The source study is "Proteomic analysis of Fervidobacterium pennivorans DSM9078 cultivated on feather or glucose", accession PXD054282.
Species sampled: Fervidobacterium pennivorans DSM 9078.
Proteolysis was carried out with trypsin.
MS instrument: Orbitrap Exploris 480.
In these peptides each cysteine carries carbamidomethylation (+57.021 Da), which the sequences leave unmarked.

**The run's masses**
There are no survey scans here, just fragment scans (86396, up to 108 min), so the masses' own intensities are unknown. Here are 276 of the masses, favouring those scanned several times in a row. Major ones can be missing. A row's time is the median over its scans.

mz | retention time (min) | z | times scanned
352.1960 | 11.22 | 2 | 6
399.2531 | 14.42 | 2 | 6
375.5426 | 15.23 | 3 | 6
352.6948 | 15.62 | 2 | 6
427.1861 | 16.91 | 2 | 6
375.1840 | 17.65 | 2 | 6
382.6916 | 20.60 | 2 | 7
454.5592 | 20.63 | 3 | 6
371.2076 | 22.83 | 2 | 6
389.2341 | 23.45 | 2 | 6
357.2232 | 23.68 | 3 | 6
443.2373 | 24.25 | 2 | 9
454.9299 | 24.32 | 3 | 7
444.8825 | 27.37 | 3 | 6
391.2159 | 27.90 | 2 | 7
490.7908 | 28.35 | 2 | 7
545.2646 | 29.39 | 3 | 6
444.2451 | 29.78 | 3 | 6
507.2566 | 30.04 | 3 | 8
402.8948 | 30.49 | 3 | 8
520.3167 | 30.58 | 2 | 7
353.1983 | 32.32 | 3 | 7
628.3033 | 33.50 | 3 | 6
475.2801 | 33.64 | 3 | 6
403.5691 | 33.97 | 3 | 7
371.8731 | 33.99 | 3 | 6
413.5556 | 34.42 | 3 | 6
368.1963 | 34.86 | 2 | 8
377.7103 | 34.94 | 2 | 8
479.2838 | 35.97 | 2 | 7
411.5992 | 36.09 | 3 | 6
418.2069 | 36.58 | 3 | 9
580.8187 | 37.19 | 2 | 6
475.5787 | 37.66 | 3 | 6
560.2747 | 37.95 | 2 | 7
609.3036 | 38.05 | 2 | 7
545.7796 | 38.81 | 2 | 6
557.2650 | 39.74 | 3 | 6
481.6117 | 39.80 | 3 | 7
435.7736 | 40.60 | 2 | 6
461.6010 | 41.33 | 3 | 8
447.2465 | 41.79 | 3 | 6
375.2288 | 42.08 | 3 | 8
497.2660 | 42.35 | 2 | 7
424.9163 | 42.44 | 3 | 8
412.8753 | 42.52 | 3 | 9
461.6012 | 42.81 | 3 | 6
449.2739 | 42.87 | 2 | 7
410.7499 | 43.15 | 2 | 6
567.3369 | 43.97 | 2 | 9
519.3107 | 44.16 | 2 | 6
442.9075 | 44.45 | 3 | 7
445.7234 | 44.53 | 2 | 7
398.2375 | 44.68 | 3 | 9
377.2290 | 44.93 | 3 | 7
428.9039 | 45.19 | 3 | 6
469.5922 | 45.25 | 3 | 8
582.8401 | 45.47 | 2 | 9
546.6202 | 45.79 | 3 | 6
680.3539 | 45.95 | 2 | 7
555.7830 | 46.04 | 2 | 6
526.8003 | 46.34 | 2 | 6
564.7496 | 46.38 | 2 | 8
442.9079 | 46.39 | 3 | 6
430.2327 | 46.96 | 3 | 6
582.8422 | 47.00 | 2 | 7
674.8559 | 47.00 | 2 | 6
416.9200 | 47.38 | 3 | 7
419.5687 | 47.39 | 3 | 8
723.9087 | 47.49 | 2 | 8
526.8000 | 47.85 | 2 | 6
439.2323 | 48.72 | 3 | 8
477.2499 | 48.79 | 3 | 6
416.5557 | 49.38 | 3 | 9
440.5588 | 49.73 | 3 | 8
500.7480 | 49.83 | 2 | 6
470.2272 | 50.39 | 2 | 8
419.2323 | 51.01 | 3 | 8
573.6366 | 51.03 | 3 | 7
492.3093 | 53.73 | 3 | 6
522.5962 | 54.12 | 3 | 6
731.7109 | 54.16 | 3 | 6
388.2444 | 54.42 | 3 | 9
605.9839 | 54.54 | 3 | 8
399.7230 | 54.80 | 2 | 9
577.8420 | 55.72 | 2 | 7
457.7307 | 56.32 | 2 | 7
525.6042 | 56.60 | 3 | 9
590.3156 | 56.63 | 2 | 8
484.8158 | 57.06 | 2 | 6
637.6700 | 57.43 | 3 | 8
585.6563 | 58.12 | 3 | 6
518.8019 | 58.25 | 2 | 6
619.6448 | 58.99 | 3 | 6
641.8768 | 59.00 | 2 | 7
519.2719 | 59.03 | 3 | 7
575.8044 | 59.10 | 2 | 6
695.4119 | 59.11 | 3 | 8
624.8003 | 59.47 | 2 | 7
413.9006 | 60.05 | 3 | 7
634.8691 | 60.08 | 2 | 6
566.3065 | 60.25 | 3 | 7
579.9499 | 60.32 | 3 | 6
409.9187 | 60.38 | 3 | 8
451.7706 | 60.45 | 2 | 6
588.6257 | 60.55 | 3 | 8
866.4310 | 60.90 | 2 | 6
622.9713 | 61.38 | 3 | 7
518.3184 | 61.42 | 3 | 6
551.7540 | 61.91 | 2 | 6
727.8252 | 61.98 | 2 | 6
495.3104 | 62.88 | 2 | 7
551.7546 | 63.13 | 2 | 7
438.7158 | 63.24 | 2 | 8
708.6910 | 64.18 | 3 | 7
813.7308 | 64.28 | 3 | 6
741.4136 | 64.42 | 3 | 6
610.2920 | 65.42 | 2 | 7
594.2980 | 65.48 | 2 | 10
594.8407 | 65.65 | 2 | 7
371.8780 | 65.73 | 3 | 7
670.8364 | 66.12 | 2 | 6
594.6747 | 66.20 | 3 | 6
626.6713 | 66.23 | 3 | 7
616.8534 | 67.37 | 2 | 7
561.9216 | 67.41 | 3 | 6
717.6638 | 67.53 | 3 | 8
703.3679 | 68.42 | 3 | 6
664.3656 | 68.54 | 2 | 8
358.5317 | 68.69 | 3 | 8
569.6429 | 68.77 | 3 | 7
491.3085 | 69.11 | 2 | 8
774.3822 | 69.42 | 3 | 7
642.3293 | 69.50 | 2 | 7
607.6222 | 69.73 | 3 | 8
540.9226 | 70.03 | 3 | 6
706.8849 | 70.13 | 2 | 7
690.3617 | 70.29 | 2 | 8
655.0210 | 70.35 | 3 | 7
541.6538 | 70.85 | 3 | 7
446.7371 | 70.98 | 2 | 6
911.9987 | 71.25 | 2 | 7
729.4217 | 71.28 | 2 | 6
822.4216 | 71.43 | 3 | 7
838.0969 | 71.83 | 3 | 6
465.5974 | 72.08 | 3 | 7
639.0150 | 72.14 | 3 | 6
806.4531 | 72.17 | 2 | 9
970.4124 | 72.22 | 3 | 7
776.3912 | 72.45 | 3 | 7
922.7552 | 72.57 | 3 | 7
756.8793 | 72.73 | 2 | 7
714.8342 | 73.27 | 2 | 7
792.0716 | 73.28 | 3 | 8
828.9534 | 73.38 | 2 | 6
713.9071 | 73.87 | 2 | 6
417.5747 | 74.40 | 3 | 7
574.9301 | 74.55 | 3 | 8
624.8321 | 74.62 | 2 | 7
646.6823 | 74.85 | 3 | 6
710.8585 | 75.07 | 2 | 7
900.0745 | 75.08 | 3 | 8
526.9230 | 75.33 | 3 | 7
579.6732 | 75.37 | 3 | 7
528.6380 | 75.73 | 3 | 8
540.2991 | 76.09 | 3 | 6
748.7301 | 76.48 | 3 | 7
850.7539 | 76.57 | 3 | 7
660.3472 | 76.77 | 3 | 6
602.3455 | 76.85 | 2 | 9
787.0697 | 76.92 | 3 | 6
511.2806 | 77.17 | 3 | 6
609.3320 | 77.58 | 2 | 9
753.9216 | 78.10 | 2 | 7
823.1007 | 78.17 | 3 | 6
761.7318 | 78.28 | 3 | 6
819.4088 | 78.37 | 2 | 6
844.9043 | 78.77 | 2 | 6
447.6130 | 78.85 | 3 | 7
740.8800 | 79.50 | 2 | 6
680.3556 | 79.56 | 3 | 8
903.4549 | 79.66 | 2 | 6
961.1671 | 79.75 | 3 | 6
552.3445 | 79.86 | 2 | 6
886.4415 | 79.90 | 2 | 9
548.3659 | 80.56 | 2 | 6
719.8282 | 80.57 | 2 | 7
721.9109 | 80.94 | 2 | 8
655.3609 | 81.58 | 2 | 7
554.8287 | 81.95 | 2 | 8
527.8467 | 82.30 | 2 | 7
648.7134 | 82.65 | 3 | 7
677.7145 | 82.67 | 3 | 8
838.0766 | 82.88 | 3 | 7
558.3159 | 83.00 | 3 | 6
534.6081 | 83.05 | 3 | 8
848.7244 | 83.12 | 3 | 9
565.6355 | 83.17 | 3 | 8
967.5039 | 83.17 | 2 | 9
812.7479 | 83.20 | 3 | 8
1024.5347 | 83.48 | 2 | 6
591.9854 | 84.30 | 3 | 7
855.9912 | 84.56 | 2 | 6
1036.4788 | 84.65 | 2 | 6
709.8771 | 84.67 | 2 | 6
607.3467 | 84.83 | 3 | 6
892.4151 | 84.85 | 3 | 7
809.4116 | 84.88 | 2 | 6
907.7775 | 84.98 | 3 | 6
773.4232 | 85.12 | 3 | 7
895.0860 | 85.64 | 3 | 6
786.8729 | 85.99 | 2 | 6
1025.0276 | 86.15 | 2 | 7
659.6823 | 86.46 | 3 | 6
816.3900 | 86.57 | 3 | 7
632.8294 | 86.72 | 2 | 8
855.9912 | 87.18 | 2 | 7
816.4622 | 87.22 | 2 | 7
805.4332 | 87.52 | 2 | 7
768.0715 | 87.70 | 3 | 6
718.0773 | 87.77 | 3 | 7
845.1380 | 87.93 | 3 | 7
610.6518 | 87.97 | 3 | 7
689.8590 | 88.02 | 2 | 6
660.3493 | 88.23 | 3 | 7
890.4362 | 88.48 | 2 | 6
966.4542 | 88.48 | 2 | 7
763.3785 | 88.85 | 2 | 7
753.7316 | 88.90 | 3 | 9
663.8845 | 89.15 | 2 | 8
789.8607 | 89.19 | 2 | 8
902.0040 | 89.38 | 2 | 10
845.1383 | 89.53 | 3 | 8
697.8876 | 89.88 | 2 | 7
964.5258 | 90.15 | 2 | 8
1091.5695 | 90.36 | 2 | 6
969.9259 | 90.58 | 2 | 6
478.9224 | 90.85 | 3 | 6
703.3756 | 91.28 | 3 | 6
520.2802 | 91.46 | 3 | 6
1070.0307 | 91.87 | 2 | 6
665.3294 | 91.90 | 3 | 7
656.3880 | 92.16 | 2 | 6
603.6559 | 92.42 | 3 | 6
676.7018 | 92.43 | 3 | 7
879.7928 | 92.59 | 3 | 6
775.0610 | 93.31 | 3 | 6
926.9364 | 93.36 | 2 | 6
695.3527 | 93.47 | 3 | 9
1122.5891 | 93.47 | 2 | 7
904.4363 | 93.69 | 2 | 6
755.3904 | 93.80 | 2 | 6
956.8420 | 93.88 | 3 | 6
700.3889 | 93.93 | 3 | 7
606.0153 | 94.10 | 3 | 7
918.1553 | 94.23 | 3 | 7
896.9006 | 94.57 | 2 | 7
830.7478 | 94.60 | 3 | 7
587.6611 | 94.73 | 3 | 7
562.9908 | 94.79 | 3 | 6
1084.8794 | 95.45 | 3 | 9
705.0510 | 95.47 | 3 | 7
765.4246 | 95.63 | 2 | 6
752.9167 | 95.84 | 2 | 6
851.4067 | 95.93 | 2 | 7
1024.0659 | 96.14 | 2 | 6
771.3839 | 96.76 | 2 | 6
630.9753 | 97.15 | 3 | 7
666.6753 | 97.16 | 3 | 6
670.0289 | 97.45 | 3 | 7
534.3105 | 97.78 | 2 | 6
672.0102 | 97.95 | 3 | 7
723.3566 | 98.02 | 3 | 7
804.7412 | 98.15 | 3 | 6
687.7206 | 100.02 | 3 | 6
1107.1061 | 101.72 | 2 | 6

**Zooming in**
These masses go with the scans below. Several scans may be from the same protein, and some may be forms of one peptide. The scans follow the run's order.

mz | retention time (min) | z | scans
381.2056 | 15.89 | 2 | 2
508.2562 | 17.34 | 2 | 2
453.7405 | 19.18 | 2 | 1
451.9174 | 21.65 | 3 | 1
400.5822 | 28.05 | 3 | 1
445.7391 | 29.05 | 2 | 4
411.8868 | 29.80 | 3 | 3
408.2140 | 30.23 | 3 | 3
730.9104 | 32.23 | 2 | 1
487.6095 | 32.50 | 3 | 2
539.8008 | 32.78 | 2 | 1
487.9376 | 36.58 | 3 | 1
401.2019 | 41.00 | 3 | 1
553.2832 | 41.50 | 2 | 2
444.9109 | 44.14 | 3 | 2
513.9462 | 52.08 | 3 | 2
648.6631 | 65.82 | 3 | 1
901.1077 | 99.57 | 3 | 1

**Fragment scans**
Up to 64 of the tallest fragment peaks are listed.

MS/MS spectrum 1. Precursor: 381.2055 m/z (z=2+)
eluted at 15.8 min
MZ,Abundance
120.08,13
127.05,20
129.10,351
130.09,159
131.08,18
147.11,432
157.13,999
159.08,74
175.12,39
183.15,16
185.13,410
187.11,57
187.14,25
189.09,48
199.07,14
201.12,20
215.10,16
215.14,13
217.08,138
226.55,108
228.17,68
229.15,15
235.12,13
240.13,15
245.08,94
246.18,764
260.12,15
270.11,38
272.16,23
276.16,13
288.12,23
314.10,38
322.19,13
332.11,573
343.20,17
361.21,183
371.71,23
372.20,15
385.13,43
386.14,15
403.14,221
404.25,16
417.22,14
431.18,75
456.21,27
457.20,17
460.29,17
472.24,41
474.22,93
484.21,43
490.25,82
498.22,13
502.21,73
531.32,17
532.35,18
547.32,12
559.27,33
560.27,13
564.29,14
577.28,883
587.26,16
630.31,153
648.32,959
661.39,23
Annotated peaks:
ion	m/z
y1	147.11
y2	246.18
y3	361.21
y4	490.25
y5	577.28
y6	648.32
b2	185.13
b3	272.16
y1-H2O	129.10
y1-NH3	130.09
y2-H2O	228.17
y2-NH3	229.15
y3-H2O	343.20
y4-H2O	472.24
y5-H2O	559.27
y6-H2O	630.31
b5-H2O	498.22
a2	157.13
parent-H2O++	372.20
internal AS-CO	131.08
internal AS	159.08
internal DV-CO	187.11
internal SE-CO	189.09
internal SE-H2O	199.07
internal DV	215.10
internal SE	217.08
internal ED	245.08
internal ASE-H2O	270.11
internal ASE	288.12
internal SED-H2O	314.10
internal SED	332.11
internal SEDV	431.18
Candidates: {"LASEDVK": "99%"}
Source protein: Methenyl tetrahydrofolate cyclohydrolase (Ferpe_1443, H9UDC1)

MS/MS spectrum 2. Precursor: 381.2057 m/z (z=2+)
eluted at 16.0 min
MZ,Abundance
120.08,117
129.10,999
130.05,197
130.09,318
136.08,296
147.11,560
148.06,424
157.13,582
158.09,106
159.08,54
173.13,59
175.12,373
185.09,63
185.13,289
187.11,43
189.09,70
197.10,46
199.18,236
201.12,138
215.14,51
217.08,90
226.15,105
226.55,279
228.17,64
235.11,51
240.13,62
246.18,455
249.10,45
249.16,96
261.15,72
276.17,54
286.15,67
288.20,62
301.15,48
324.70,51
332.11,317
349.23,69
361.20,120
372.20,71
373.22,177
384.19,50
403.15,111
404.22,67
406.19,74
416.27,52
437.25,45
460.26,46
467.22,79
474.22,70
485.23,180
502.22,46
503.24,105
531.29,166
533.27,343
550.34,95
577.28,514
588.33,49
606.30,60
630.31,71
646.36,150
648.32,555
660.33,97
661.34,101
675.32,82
The same precursor as scan 1 and at about the same time. The peaks in common include scan 1's b2, y1, y2, y3, y5 and y6.
Annotated peaks:
ion	m/z
y1	147.11
y2	246.18
y3	361.20
y5	577.28
y6	648.32
b2	185.13
y1-H2O	129.10
y1-NH3	130.09
y2-H2O	228.17
y6-H2O	630.31
a2	157.13
parent-H2O++	372.20
internal SED	332.11
internal ASED	403.15
Candidates: {"LASEDVK": "95%"}
Source protein: Methenyl tetrahydrofolate cyclohydrolase (Ferpe_1443, H9UDC1)

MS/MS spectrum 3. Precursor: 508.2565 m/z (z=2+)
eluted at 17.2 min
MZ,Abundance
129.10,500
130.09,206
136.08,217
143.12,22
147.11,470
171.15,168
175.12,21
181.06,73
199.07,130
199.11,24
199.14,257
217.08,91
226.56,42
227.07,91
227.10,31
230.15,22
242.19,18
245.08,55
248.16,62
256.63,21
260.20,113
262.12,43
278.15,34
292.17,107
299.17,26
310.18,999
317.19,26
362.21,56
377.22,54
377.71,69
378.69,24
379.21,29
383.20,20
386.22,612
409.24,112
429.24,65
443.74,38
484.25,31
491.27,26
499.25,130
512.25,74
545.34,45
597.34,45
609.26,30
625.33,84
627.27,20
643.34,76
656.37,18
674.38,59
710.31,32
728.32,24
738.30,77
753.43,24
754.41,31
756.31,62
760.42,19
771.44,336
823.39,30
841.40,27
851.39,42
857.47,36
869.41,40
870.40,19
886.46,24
Annotated peaks:
ion	m/z
y1	147.11
y2	260.20
y4	545.34
y5	674.38
y6	771.44
y6++	386.22
y7	886.46
y7++	443.74
b2	245.08
b5	627.27
b6	756.31
b7	869.41
y1-H2O	129.10
y1-NH3	130.09
y2-H2O	242.19
y5-H2O	656.37
y6-H2O	753.43
y6-NH3	754.41
y6-H2O++	377.22
y6-NH3++	377.71
b2-H2O	227.07
b5-H2O	609.26
b6-H2O	738.30
b7-H2O	851.39
a2	217.08
a6	728.32
a7	841.40
parent-H2O++	499.25
internal PE-CO	199.11
internal PE	227.10
internal PER	383.20
internal PERE	512.25
internal PEREL	625.33
Candidates: {"EDPERELK": "99%"}
Source protein: Methenyl tetrahydrofolate cyclohydrolase (Ferpe_1443, H9UDC1)

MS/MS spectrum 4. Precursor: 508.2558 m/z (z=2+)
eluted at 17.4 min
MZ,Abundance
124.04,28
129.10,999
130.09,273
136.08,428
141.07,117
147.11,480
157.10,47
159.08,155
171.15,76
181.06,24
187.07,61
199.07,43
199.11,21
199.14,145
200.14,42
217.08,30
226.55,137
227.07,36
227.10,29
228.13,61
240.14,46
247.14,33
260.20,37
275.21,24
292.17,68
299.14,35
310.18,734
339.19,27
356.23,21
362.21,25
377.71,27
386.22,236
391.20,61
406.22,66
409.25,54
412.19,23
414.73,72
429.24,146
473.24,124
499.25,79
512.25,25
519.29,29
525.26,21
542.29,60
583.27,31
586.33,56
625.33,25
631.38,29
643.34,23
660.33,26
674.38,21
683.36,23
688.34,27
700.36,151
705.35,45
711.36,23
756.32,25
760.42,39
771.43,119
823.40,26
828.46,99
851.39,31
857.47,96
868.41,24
Same precursor as scan 3 and at about the same time. The peaks in common include that scan's b6, y1, y2, y5, y6 and y6++.
Annotated peaks:
ion	m/z
y1	147.11
y2	260.20
y5	674.38
y6	771.43
y6++	386.22
b6	756.32
y1-H2O	129.10
y1-NH3	130.09
y6-NH3++	377.71
b2-H2O	227.07
b7-H2O	851.39
a2	217.08
parent-H2O++	499.25
internal PERE	512.25
internal PEREL	625.33
Candidates: {"EDPERELK": "95%"}
Source protein: Methenyl tetrahydrofolate cyclohydrolase (Ferpe_1443, H9UDC1)

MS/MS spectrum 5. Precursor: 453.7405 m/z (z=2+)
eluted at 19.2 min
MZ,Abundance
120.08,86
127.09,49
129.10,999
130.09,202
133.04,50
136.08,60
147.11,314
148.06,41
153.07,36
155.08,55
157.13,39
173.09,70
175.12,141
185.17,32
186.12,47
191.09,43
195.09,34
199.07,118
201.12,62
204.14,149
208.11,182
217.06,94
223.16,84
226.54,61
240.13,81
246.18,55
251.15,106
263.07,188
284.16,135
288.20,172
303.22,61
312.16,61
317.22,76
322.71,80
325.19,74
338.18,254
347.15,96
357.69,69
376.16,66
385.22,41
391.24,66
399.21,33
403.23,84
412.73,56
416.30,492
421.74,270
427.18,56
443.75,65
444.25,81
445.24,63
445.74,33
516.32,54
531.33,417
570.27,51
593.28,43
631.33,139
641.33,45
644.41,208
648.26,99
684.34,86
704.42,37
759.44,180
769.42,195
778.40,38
Annotated peaks:
ion	m/z
y1	147.11
y2	303.22
y3	416.30
y4	531.33
y5	644.41
y5++	322.71
y6	759.44
b2	263.07
b3	376.16
y1-H2O	129.10
y1-NH3	130.09
b2-CH4SO	199.07
b3-CH4SO	312.16
b4-CH4SO	427.18
parent-CH4SO++	421.74
Candidates: {"M[+15.9949]DIDIRK": "99%"}
Source protein: Methenyl tetrahydrofolate cyclohydrolase (Ferpe_1443, H9UDC1)

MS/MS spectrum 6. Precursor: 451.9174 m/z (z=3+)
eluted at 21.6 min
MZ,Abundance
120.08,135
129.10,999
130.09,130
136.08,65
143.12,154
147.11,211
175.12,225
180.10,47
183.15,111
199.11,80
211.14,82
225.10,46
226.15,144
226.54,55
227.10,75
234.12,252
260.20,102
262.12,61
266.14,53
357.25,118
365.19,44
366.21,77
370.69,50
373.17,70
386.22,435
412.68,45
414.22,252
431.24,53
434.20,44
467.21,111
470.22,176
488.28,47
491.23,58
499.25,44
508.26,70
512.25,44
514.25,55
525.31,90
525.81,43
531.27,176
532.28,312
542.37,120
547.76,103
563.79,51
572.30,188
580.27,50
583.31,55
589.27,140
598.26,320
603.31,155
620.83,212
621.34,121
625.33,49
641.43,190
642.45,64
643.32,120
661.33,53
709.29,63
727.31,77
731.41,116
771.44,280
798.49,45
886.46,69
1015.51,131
Relative to scan 3, the neutral mass is about 338.23 Da heavier. Recurring here: scan 3's y1, y2, y6, y6++ and y7. Moved by the same mass: scan 3's b2 to 583.31 (b5 here).
Annotated peaks:
ion	m/z
y1	147.11
y2	260.20
y6	771.44
y6++	386.22
y7	886.46
y8	1015.51
y8++	508.26
y9++	572.30
y10++	620.83
y10+++	414.22
b2	211.14
b5	583.31
y1-H2O	129.10
y1-NH3	130.09
y8-H2O++	499.25
y9-NH3++	563.79
a2	183.15
internal KED	373.17
internal PKED	470.22
internal PERE	512.25
internal PEREL	625.33
Candidates: {"LPKEDPERELK": "99%"}
Source protein: Methenyl tetrahydrofolate cyclohydrolase (Ferpe_1443, H9UDC1)

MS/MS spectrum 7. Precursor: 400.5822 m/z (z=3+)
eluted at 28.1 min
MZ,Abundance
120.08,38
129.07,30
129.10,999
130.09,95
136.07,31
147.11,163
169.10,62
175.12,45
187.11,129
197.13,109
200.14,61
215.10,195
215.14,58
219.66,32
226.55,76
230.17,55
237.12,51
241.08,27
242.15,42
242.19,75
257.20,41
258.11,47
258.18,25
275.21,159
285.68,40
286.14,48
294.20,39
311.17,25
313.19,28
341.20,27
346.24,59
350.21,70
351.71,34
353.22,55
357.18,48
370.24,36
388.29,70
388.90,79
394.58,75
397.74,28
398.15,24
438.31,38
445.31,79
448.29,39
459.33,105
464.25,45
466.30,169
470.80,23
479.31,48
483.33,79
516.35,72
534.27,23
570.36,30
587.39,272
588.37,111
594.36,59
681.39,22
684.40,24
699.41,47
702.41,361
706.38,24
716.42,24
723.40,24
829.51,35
Annotated peaks:
ion	m/z
y1	147.11
y2	275.21
y3	388.29
y4	459.33
y4++	230.17
y5	588.37
y6	716.42
y7	829.51
y8++	479.31
y1-H2O	129.10
y1-NH3	130.09
y2-H2O	257.20
y2-NH3	258.18
y5-H2O	570.36
y5-H2O++	285.68
y6-NH3	699.41
y6-NH3++	350.21
y8-NH3++	470.80
b3-H2O	353.22
b4-H2O	466.30
b5-H2O	594.36
b6-H2O	723.40
a2	215.14
parent-H2O+++	394.58
internal KIQ	370.24
internal LKIQ	483.33
Candidates: {"ELKIQEALKK": "99%"}
Source protein: Methenyl tetrahydrofolate cyclohydrolase (Ferpe_1443, H9UDC1)

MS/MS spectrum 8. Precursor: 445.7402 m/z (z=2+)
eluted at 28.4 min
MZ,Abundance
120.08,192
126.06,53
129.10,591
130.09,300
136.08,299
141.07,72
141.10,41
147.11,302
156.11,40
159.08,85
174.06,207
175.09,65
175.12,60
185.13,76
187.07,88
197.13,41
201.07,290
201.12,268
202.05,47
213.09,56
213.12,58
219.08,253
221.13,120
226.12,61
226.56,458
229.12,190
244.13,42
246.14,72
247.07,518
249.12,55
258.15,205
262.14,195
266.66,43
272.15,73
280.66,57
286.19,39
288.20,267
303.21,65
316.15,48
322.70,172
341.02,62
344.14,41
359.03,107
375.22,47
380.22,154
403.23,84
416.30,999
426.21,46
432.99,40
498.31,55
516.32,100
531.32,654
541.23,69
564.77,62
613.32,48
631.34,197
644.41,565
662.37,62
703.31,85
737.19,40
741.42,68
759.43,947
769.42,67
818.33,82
Against scan 5, this peptide measures about 16.00 Da lighter. Shared peaks include scan 5's y1, y2, y3, y4, y5, y5++ and y6. Shifted by that mass: scan 5's b2 to 247.07.
Annotated peaks:
ion	m/z
y1	147.11
y2	303.21
y3	416.30
y4	531.32
y5	644.41
y5++	322.70
y6	759.43
y6++	380.22
b2	247.07
y1-H2O	129.10
y1-NH3	130.09
y2-NH3	286.19
y6-H2O	741.42
a2	219.08
internal DI-CO	201.12
internal DI	229.12
internal DID	344.14
Candidates: {"MDIDIRK": "99%"}
Source protein: Methenyl tetrahydrofolate cyclohydrolase (Ferpe_1443, H9UDC1)

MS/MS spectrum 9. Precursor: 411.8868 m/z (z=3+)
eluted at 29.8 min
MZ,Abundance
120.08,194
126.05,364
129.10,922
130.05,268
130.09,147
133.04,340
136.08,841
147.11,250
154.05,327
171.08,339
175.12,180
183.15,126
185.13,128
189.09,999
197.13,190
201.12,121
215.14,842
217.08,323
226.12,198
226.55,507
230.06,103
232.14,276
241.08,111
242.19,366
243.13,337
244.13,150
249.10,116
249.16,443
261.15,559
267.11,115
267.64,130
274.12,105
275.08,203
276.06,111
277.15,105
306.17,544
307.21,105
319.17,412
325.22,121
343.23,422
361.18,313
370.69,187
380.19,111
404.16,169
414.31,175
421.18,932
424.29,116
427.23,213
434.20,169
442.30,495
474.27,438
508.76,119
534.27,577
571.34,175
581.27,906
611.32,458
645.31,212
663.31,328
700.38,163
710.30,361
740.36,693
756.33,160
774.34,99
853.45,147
Annotated peaks:
ion	m/z
y1	147.11
y2	261.15
y3	421.18
y4	534.27
y4++	267.64
y5	663.31
b2	242.19
b3	343.23
b4	442.30
b5	571.34
b6	700.38
y1-H2O	129.10
y1-NH3	130.09
y2-NH3	244.13
y3-NH3	404.16
y6-H2O	774.34
b3-H2O	325.22
b4-H2O	424.29
a4	414.31
immonium C(cam)	133.04
Candidates: {"KLTVEELCNK": "99%"}
Source protein: Methenyl tetrahydrofolate cyclohydrolase (Ferpe_1443, H9UDC1)
Looks chimeric with: SEYIEHIEGR, charge 3, m/z 411.53; its peaks: y1 175.12, b2 217.08, y2 232.14, y3 361.18, y4 474.27, y5 611.32, y6 740.36, y7 853.45

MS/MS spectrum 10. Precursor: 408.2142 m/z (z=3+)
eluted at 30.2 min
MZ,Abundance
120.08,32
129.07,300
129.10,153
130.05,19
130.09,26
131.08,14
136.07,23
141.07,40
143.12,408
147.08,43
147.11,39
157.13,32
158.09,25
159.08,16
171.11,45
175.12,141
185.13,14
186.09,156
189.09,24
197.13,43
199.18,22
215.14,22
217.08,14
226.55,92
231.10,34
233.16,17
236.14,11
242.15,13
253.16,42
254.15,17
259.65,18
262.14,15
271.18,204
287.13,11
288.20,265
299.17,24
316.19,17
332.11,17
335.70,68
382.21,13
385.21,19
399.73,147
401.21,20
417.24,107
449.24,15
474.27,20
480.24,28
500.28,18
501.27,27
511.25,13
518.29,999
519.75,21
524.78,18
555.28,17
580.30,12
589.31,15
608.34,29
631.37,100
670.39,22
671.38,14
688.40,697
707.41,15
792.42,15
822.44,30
Against scan 2, the neutral mass is about 461.22 Da heavier. The peaks in common include scan 2's b2 and y1. Shifted by that mass: that scan's y2 to 707.41 (y6 here), y3 to 822.44 (y7 here).
Annotated peaks:
ion	m/z
y1	147.11
y2	262.14
y4	480.24
y5	608.34
y6	707.41
y7	822.44
y9++	519.75
y10++	555.28
b2	185.13
b4	401.21
y1-H2O	129.10
y1-NH3	130.09
y9-NH3++	511.25
b3-H2O	254.15
a2	157.13
immonium F	120.08
Candidates: {"LASEDVKAFDK": "90%"}
Source protein: Methenyl tetrahydrofolate cyclohydrolase (Ferpe_1443, H9UDC1)

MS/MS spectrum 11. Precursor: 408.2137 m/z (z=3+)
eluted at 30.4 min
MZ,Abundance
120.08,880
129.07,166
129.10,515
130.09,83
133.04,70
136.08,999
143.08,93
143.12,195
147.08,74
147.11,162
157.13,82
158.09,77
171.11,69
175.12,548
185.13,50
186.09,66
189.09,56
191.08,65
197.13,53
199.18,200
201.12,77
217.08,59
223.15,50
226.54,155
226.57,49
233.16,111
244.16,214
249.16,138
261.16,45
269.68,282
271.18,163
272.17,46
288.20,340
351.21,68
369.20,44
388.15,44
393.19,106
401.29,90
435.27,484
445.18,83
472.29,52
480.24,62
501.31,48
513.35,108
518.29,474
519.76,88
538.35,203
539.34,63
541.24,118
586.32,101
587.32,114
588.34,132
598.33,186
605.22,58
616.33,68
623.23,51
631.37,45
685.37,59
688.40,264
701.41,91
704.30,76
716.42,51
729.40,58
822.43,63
The same precursor as scan 10 and at about the same time. Recurring here: scan 10's b2, y1, y4, y7 and y9++.
Annotated peaks:
ion	m/z
y1	147.11
y4	480.24
y7	822.43
y9++	519.76
b2	185.13
y1-H2O	129.10
y1-NH3	130.09
a2	157.13
a3	244.16
immonium F	120.08
Candidates: {"LASEDVKAFDK": "90%"}
Source protein: Methenyl tetrahydrofolate cyclohydrolase (Ferpe_1443, H9UDC1)

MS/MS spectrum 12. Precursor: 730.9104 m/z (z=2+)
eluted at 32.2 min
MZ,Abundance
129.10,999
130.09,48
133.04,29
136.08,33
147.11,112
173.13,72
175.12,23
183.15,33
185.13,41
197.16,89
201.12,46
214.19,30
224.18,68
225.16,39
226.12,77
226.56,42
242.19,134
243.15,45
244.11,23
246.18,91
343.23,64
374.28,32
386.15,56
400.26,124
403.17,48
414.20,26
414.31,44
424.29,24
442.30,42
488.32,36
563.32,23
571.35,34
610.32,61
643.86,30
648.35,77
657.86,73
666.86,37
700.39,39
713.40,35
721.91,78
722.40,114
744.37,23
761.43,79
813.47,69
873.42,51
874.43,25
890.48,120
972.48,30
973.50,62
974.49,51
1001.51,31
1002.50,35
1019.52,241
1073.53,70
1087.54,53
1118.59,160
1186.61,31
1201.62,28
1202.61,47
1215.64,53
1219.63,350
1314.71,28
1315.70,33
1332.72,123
Relative to scan 9, the neutral mass is about 227.17 Da heavier. The peaks in common include that scan's b2, b3, b4, b5, b6 and y1. Moved by the same mass: scan 9's y2 to 488.32 (y4 here), y3 to 648.35 (y5 here), y4 to 761.43 (y6 here), y5 to 890.48 (y7 here).
Annotated peaks:
ion	m/z
y1	147.11
y2	246.18
y3	374.28
y4	488.32
y5	648.35
y6	761.43
y7	890.48
y8	1019.52
y9	1118.59
y10	1219.63
y10++	610.32
y11	1332.72
y11++	666.86
b2	242.19
b3	343.23
b4	442.30
b5	571.35
b6	700.39
b7	813.47
b8	973.50
b9	1087.54
b10	1215.64
b11	1314.71
b11++	657.86
y1-H2O	129.10
y1-NH3	130.09
y8-H2O	1001.51
y8-NH3	1002.50
y10-H2O	1201.62
y10-NH3	1202.61
b2-H2O	224.18
b2-NH3	225.16
b4-H2O	424.29
a2	214.19
a4	414.31
parent-H2O++	721.91
parent-NH3++	722.40
internal TV-CO	173.13
internal TV	201.12
internal NK	243.15
internal CNK	403.17
immonium C(cam)	133.04
b11 isotope	1315.70
Candidates: {"KLTVEELCNKVK": "99%"}
Source protein: Methenyl tetrahydrofolate cyclohydrolase (Ferpe_1443, H9UDC1)

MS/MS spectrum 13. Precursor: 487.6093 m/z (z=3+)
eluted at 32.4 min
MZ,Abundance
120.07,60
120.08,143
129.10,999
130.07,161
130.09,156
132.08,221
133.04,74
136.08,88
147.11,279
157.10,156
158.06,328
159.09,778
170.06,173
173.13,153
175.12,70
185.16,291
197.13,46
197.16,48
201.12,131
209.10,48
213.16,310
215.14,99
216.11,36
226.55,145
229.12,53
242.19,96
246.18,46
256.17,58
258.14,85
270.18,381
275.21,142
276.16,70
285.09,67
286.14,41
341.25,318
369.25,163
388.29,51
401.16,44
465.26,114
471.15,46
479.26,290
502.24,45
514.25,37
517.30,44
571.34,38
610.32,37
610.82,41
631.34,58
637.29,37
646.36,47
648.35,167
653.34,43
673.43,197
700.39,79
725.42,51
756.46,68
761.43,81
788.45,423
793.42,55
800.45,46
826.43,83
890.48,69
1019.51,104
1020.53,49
Same neutral mass as scan 12, in a different charge state and at about the same time. Recurring here: that scan's b6, y1, y2, y5, y6, y7, y8 and y10++.
Annotated peaks:
ion	m/z
y1	147.11
y2	246.18
y5	648.35
y6	761.43
y7	890.48
y8	1019.51
y10++	610.32
b2	242.19
b5	571.34
b6	700.39
y1-H2O	129.10
y1-NH3	130.09
immonium C(cam)	133.04
y10++ isotope	610.82
Candidates: {"KLTVEELCNKVK": "90%"}
Source protein: Methenyl tetrahydrofolate cyclohydrolase (Ferpe_1443, H9UDC1)

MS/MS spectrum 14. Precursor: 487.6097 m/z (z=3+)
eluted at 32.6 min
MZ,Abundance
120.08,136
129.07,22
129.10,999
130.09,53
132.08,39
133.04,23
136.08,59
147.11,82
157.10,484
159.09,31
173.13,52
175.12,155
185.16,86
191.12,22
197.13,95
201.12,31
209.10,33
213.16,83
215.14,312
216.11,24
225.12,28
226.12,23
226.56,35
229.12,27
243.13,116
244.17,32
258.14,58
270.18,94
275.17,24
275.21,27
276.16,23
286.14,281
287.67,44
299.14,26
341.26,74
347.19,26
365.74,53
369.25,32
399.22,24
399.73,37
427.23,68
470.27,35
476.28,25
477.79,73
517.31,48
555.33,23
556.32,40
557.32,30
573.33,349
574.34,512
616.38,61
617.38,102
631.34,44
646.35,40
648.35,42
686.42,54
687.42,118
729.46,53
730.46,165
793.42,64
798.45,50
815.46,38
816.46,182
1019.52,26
Annotated peaks: -
Candidates: no confident match

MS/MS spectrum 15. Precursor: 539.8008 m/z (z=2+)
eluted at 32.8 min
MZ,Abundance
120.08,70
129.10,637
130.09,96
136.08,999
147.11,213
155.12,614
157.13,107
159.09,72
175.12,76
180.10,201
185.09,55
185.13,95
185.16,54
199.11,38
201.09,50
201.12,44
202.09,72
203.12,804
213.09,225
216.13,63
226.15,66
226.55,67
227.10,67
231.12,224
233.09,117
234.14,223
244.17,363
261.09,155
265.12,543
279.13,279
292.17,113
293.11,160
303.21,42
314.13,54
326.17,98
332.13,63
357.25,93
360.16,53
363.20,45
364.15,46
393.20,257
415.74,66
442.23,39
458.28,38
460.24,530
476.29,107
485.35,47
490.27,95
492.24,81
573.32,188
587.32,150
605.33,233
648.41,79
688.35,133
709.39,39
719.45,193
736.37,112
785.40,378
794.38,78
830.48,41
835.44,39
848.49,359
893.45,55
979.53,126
Annotated peaks:
ion	m/z
y1	147.11
y2	244.17
y3	357.25
y4	485.35
y5	648.41
y6	719.45
y7	848.49
y8	979.53
y8++	490.27
b2	231.12
b3	360.16
b7	835.44
y1-H2O	129.10
y1-NH3	130.09
y2-H2O	226.15
y7-H2O	830.48
y7-H2O++	415.74
a2	203.12
internal MEA	332.13
internal EAY	364.15
internal AYKL	476.29
internal EAYK	492.24
immonium Y	136.08
Candidates: {"VMEAYKLPK": "99%"}
Source protein: Methenyl tetrahydrofolate cyclohydrolase (Ferpe_1443, H9UDC1)

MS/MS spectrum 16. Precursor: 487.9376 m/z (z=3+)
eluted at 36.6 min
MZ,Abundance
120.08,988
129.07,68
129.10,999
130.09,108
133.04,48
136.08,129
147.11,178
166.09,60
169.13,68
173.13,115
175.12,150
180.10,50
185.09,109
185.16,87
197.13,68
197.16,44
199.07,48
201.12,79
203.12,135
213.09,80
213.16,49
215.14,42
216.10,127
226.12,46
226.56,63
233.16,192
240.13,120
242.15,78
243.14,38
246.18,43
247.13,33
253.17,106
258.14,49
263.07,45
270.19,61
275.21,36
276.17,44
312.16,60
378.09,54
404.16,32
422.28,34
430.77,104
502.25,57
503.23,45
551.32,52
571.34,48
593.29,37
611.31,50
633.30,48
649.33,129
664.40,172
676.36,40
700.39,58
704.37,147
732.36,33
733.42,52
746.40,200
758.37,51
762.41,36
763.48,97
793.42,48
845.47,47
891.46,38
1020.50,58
Relative to scan 12, the neutral mass is about 0.98 Da heavier. The peaks in common include scan 12's b5, b6, y1 and y2. Moved by the same mass: scan 12's y5 to 649.33, y6 to 762.41, y7 to 891.46, y8 to 1020.50.
Annotated peaks:
ion	m/z
y1	147.11
y2	246.18
y5	649.33
y6	762.41
y7	891.46
y8	1020.50
b5	571.34
b6	700.39
y1-H2O	129.10
y1-NH3	130.09
y8-NH3++	502.25
immonium C(cam)	133.04
Candidates: {"KLTVEELCN[+0.9840]KVK": "85%"}
Source protein: Methenyl tetrahydrofolate cyclohydrolase (Ferpe_1443, H9UDC1)

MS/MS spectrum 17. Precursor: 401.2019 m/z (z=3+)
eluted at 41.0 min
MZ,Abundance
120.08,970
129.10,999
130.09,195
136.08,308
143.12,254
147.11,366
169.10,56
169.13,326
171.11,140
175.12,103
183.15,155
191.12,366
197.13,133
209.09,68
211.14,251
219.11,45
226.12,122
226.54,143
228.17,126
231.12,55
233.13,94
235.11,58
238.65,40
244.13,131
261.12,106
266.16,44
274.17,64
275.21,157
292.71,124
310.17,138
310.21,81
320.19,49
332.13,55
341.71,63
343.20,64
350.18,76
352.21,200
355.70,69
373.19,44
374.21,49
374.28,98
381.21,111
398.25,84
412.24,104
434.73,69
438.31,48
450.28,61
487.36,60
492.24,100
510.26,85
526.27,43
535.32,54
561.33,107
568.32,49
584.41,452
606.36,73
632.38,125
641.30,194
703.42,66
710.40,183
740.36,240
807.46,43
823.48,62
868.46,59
Annotated peaks:
ion	m/z
y1	147.11
y2	310.17
y3	381.21
y4	510.26
y5	641.30
y6	740.36
y7	868.46
y7++	434.73
y8++	492.24
b2	219.11
y1-H2O	129.10
y1-NH3	130.09
a2	191.12
internal MEA	332.13
internal DKV	343.20
immonium F	120.08
immonium Y	136.08
Candidates: {"AFDKVMEAYK": "99%"}
Source protein: Methenyl tetrahydrofolate cyclohydrolase (Ferpe_1443, H9UDC1)

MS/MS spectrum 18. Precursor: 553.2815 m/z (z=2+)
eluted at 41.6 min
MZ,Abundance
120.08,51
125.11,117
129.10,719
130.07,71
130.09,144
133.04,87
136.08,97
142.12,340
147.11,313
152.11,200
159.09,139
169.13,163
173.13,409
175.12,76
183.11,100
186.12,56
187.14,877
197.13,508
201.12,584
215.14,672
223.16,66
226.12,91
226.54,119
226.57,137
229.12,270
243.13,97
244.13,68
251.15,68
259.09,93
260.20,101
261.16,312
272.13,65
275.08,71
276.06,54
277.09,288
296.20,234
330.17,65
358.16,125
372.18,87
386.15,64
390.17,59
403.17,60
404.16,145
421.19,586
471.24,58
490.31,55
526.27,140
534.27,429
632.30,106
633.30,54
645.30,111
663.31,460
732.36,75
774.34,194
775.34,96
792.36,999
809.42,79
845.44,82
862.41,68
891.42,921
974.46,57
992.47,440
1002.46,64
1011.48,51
Against scan 9, the neutral mass is about 128.09 Da lighter. Recurring here: scan 9's y1, y2, y3, y4 and y5. Moved by the same mass: that scan's b3 to 215.14 (b2 here).
Annotated peaks:
ion	m/z
y1	147.11
y2	261.16
y3	421.19
y4	534.27
y5	663.31
y6	792.36
y7	891.42
y8	992.47
b2	215.14
y1-H2O	129.10
y1-NH3	130.09
y2-NH3	244.13
y3-NH3	404.16
y5-H2O	645.30
y6-H2O	774.34
y8-H2O	974.46
b2-H2O	197.13
b3-H2O	296.20
a2	187.14
internal TV-CO	173.13
internal TV-H2O	183.11
internal TV	201.12
internal VE	229.12
internal EL	243.13
internal EE	259.09
internal CN	275.08
internal VEE	358.16
internal EEL	372.18
internal VEEL	471.24
immonium C(cam)	133.04
Candidates: {"LTVEELCNK": "99%"}
Source protein: Methenyl tetrahydrofolate cyclohydrolase (Ferpe_1443, H9UDC1)

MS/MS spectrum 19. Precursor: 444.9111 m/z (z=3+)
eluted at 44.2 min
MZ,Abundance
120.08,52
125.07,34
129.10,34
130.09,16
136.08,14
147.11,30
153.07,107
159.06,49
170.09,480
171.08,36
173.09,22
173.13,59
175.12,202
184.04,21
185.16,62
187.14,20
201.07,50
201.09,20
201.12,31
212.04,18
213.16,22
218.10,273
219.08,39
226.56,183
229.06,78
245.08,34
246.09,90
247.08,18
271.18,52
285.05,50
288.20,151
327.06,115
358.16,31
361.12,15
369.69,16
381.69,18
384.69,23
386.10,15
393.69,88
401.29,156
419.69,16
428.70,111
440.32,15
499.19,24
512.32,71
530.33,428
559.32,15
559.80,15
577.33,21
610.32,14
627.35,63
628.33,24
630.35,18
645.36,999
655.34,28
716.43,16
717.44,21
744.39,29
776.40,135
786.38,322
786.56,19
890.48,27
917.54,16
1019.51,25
Relative to scan 13, the neutral mass is about 128.09 Da lighter. Recurring here: that scan's y1, y7, y8 and y10++.
Annotated peaks:
ion	m/z
y1	147.11
y7	890.48
y8	1019.51
y9++	559.80
y10++	610.32
y1-H2O	129.10
y1-NH3	130.09
y6-NH3	744.39
a2	187.14
Candidates: {"LTVEELCNKVK": "90%"}
Source protein: Methenyl tetrahydrofolate cyclohydrolase (Ferpe_1443, H9UDC1)
Looks chimeric with: NMDEILR, charge 2, m/z 445.72; its peaks: y1 175.12, b2 246.09, y2 288.20, b3 361.12, y3 401.29, y4 530.33, y5 645.36, y6 776.40

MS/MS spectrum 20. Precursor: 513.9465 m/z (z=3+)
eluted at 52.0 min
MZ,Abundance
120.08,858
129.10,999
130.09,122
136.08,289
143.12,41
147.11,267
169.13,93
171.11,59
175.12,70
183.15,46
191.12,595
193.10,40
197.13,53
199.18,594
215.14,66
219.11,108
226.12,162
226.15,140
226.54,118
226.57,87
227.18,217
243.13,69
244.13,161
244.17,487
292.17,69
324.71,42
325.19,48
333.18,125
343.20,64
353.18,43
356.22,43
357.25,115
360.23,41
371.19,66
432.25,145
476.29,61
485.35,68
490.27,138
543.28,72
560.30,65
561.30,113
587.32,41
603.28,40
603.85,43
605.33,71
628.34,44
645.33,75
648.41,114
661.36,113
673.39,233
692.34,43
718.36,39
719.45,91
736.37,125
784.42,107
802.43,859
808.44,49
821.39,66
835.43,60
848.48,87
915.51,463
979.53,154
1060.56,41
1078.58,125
Relative to scan 17, this peptide measures about 338.23 Da heavier. The peaks in common include scan 17's b2 and y1. Moved by the same mass: that scan's y2 to 648.41 (y5 here), y3 to 719.45 (y6 here), y4 to 848.48 (y7 here), y5 to 979.53 (y8 here), y6 to 1078.58 (y9 here).
Annotated peaks:
ion	m/z
y1	147.11
y2	244.17
y3	357.25
y4	485.35
y5	648.41
y5++	324.71
y6	719.45
y6++	360.23
y7	848.48
y8	979.53
y8++	490.27
y9	1078.58
y10++	603.85
y11++	661.36
b2	219.11
b5	561.30
b6	692.34
b7	821.39
y1-H2O	129.10
y1-NH3	130.09
y2-H2O	226.15
a2	191.12
internal DK	244.13
internal YK	292.17
internal DKV	343.20
immonium F	120.08
immonium Y	136.08
Candidates: {"AFDKVMEAYKLPK": "99%"}
Source protein: Methenyl tetrahydrofolate cyclohydrolase (Ferpe_1443, H9UDC1)

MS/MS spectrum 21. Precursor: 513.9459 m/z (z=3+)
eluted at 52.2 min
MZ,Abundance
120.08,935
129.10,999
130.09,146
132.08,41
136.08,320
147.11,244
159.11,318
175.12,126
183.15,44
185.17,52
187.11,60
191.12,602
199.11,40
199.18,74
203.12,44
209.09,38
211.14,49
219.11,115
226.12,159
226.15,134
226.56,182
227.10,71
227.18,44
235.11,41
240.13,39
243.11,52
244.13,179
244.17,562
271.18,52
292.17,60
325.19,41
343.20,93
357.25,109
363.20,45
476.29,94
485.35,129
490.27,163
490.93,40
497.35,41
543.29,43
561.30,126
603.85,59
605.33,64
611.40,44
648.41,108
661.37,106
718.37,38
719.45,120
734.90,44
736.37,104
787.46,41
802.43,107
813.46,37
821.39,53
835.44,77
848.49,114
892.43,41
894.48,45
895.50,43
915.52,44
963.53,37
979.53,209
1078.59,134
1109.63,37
The same precursor as scan 20 and at about the same time. Shared peaks include that scan's y5, y6, y7, y8, y8++, y9, y10++ and y11++.
Annotated peaks:
ion	m/z
y1	147.11
y2	244.17
y3	357.25
y4	485.35
y5	648.41
y6	719.45
y7	848.49
y8	979.53
y8++	490.27
y9	1078.59
y10++	603.85
y11++	661.37
y12++	734.90
b2	219.11
b5	561.30
b7	821.39
b8	892.43
y1-H2O	129.10
y1-NH3	130.09
y2-H2O	226.15
b5-H2O	543.29
a2	191.12
internal LP-CO	183.15
internal LP	211.14
internal AY	235.11
internal DK	244.13
internal YK	292.17
internal DKV	343.20
internal AYK	363.20
internal AYKL	476.29
immonium F	120.08
immonium Y	136.08
Candidates: {"AFDKVMEAYKLPK": "99%"}
Source protein: Methenyl tetrahydrofolate cyclohydrolase (Ferpe_1443, H9UDC1)

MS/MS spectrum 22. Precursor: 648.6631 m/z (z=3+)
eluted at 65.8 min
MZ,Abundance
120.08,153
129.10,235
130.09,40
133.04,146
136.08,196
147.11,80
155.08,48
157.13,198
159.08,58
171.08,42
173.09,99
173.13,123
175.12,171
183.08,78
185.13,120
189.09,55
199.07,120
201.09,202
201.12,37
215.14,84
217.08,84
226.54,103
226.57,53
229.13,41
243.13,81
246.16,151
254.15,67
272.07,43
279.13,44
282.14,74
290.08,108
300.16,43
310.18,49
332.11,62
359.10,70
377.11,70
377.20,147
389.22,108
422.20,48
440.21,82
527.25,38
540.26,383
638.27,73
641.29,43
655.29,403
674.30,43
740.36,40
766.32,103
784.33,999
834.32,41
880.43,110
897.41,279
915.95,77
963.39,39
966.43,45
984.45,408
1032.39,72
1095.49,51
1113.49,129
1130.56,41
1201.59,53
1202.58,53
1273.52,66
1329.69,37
Against scan 10, the neutral mass is about 721.35 Da heavier. The peaks in common include that scan's b2 and y1. Moved by the same mass, divided by the ion's charge: that scan's y4 to 1201.59 (y10 here), y5 to 1329.69 (y11 here), y9++ to 880.43 (y15++ here), y10++ to 915.95 (y16++ here).
Annotated peaks:
ion	m/z
y1	147.11
y2	310.18
y5	641.29
y6	740.36
y9	1130.56
y10	1201.59
y11	1329.69
y15++	880.43
y16++	915.95
b2	185.13
y1-H2O	129.10
y1-NH3	130.09
b3-H2O	254.15
a2	157.13
immonium F	120.08
immonium Y	136.08
y10 isotope	1202.58
Candidates: {"LASEDVKAFDKVMEAYK": "99%"}
Source protein: Methenyl tetrahydrofolate cyclohydrolase (Ferpe_1443, H9UDC1)

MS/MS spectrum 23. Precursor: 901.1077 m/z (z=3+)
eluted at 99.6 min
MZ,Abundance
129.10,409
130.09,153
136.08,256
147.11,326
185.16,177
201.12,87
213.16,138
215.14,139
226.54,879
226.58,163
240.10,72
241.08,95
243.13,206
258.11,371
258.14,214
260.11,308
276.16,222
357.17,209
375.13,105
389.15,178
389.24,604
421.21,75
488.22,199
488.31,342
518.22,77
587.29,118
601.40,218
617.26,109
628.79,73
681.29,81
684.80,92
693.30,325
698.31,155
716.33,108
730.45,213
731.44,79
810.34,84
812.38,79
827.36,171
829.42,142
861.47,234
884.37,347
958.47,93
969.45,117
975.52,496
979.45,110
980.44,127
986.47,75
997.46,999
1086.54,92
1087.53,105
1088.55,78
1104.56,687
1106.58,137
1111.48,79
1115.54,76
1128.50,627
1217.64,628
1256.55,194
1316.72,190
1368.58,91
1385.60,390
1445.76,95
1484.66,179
Annotated peaks:
ion	m/z
y1	147.11
y2	276.16
y3	389.24
y4	488.31
y5	601.40
y7	861.47
y8	975.52
y9	1104.56
y10	1217.64
y11	1316.72
y12	1445.76
b3	421.21
b5	698.31
b6	827.36
b7	884.37
b8	997.46
b9	1128.50
b10	1256.55
b10++	628.79
b11	1385.60
b11++	693.30
b12	1484.66
y1-H2O	129.10
y1-NH3	130.09
y2-H2O	258.14
y9-H2O	1086.54
y9-NH3	1087.53
b4-NH3	518.22
b5-NH3	681.29
b6-NH3	810.34
b8-H2O	979.45
b8-NH3	980.44
b9-NH3	1111.48
b11-NH3	1368.58
b11-NH3++	684.80
internal VL-CO	185.16
internal VL	213.16
internal LE-CO	215.14
internal QE-H2O	240.10
internal LE	243.13
internal QE	258.11
internal MQ	260.11
internal QEV	357.17
internal ENM	375.13
internal MQE	389.15
internal MQEV	488.22
immonium Y	136.08
Candidates: {"KYENYEGLMQEVLENMELVLEK": "99%"}
Source protein: Methenyl tetrahydrofolate cyclohydrolase (Ferpe_1443, H9UDC1)

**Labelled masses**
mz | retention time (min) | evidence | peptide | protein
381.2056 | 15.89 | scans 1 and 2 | LASEDVK | Methenyl tetrahydrofolate cyclohydrolase (H9UDC1)
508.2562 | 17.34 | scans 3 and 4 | EDPERELK | Methenyl tetrahydrofolate cyclohydrolase (H9UDC1)
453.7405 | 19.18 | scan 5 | M[+15.9949]DIDIRK | Methenyl tetrahydrofolate cyclohydrolase (H9UDC1)
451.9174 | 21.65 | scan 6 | LPKEDPERELK | Methenyl tetrahydrofolate cyclohydrolase (H9UDC1)
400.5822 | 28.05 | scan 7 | ELKIQEALKK | Methenyl tetrahydrofolate cyclohydrolase (H9UDC1)
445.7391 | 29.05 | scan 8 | MDIDIRK | Methenyl tetrahydrofolate cyclohydrolase (H9UDC1)
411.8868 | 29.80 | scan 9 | KLTVEELCNK | Methenyl tetrahydrofolate cyclohydrolase (H9UDC1)
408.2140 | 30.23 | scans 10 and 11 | LASEDVKAFDK | Methenyl tetrahydrofolate cyclohydrolase (H9UDC1)
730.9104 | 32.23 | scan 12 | KLTVEELCNKVK | Methenyl tetrahydrofolate cyclohydrolase (H9UDC1)
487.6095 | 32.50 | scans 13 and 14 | KLTVEELCNKVK | Methenyl tetrahydrofolate cyclohydrolase (H9UDC1)
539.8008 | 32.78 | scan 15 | VMEAYKLPK | Methenyl tetrahydrofolate cyclohydrolase (H9UDC1)
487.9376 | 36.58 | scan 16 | KLTVEELCN[+0.9840]KVK | Methenyl tetrahydrofolate cyclohydrolase (H9UDC1)
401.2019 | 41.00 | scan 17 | AFDKVMEAYK | Methenyl tetrahydrofolate cyclohydrolase (H9UDC1)
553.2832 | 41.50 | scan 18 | LTVEELCNK | Methenyl tetrahydrofolate cyclohydrolase (H9UDC1)
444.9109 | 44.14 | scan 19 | LTVEELCNKVK | Methenyl tetrahydrofolate cyclohydrolase (H9UDC1)
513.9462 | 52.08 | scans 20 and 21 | AFDKVMEAYKLPK | Methenyl tetrahydrofolate cyclohydrolase (H9UDC1)
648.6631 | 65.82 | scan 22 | LASEDVKAFDKVMEAYK | Methenyl tetrahydrofolate cyclohydrolase (H9UDC1)
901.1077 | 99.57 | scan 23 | KYENYEGLMQEVLENMELVLEK | Methenyl tetrahydrofolate cyclohydrolase (H9UDC1)

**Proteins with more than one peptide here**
- Scans 1, 2, 3, 4, 5, 6, 7, 8, 9, 10, 11, 12, 13, 15, 16, 17, 18, 19, 20, 21, 22 and 23: 15 peptides of Methenyl tetrahydrofolate cyclohydrolase (Ferpe_1443, H9UDC1). These scans cover residues 1-18, 53-74 and 78-112 of its 210 residues.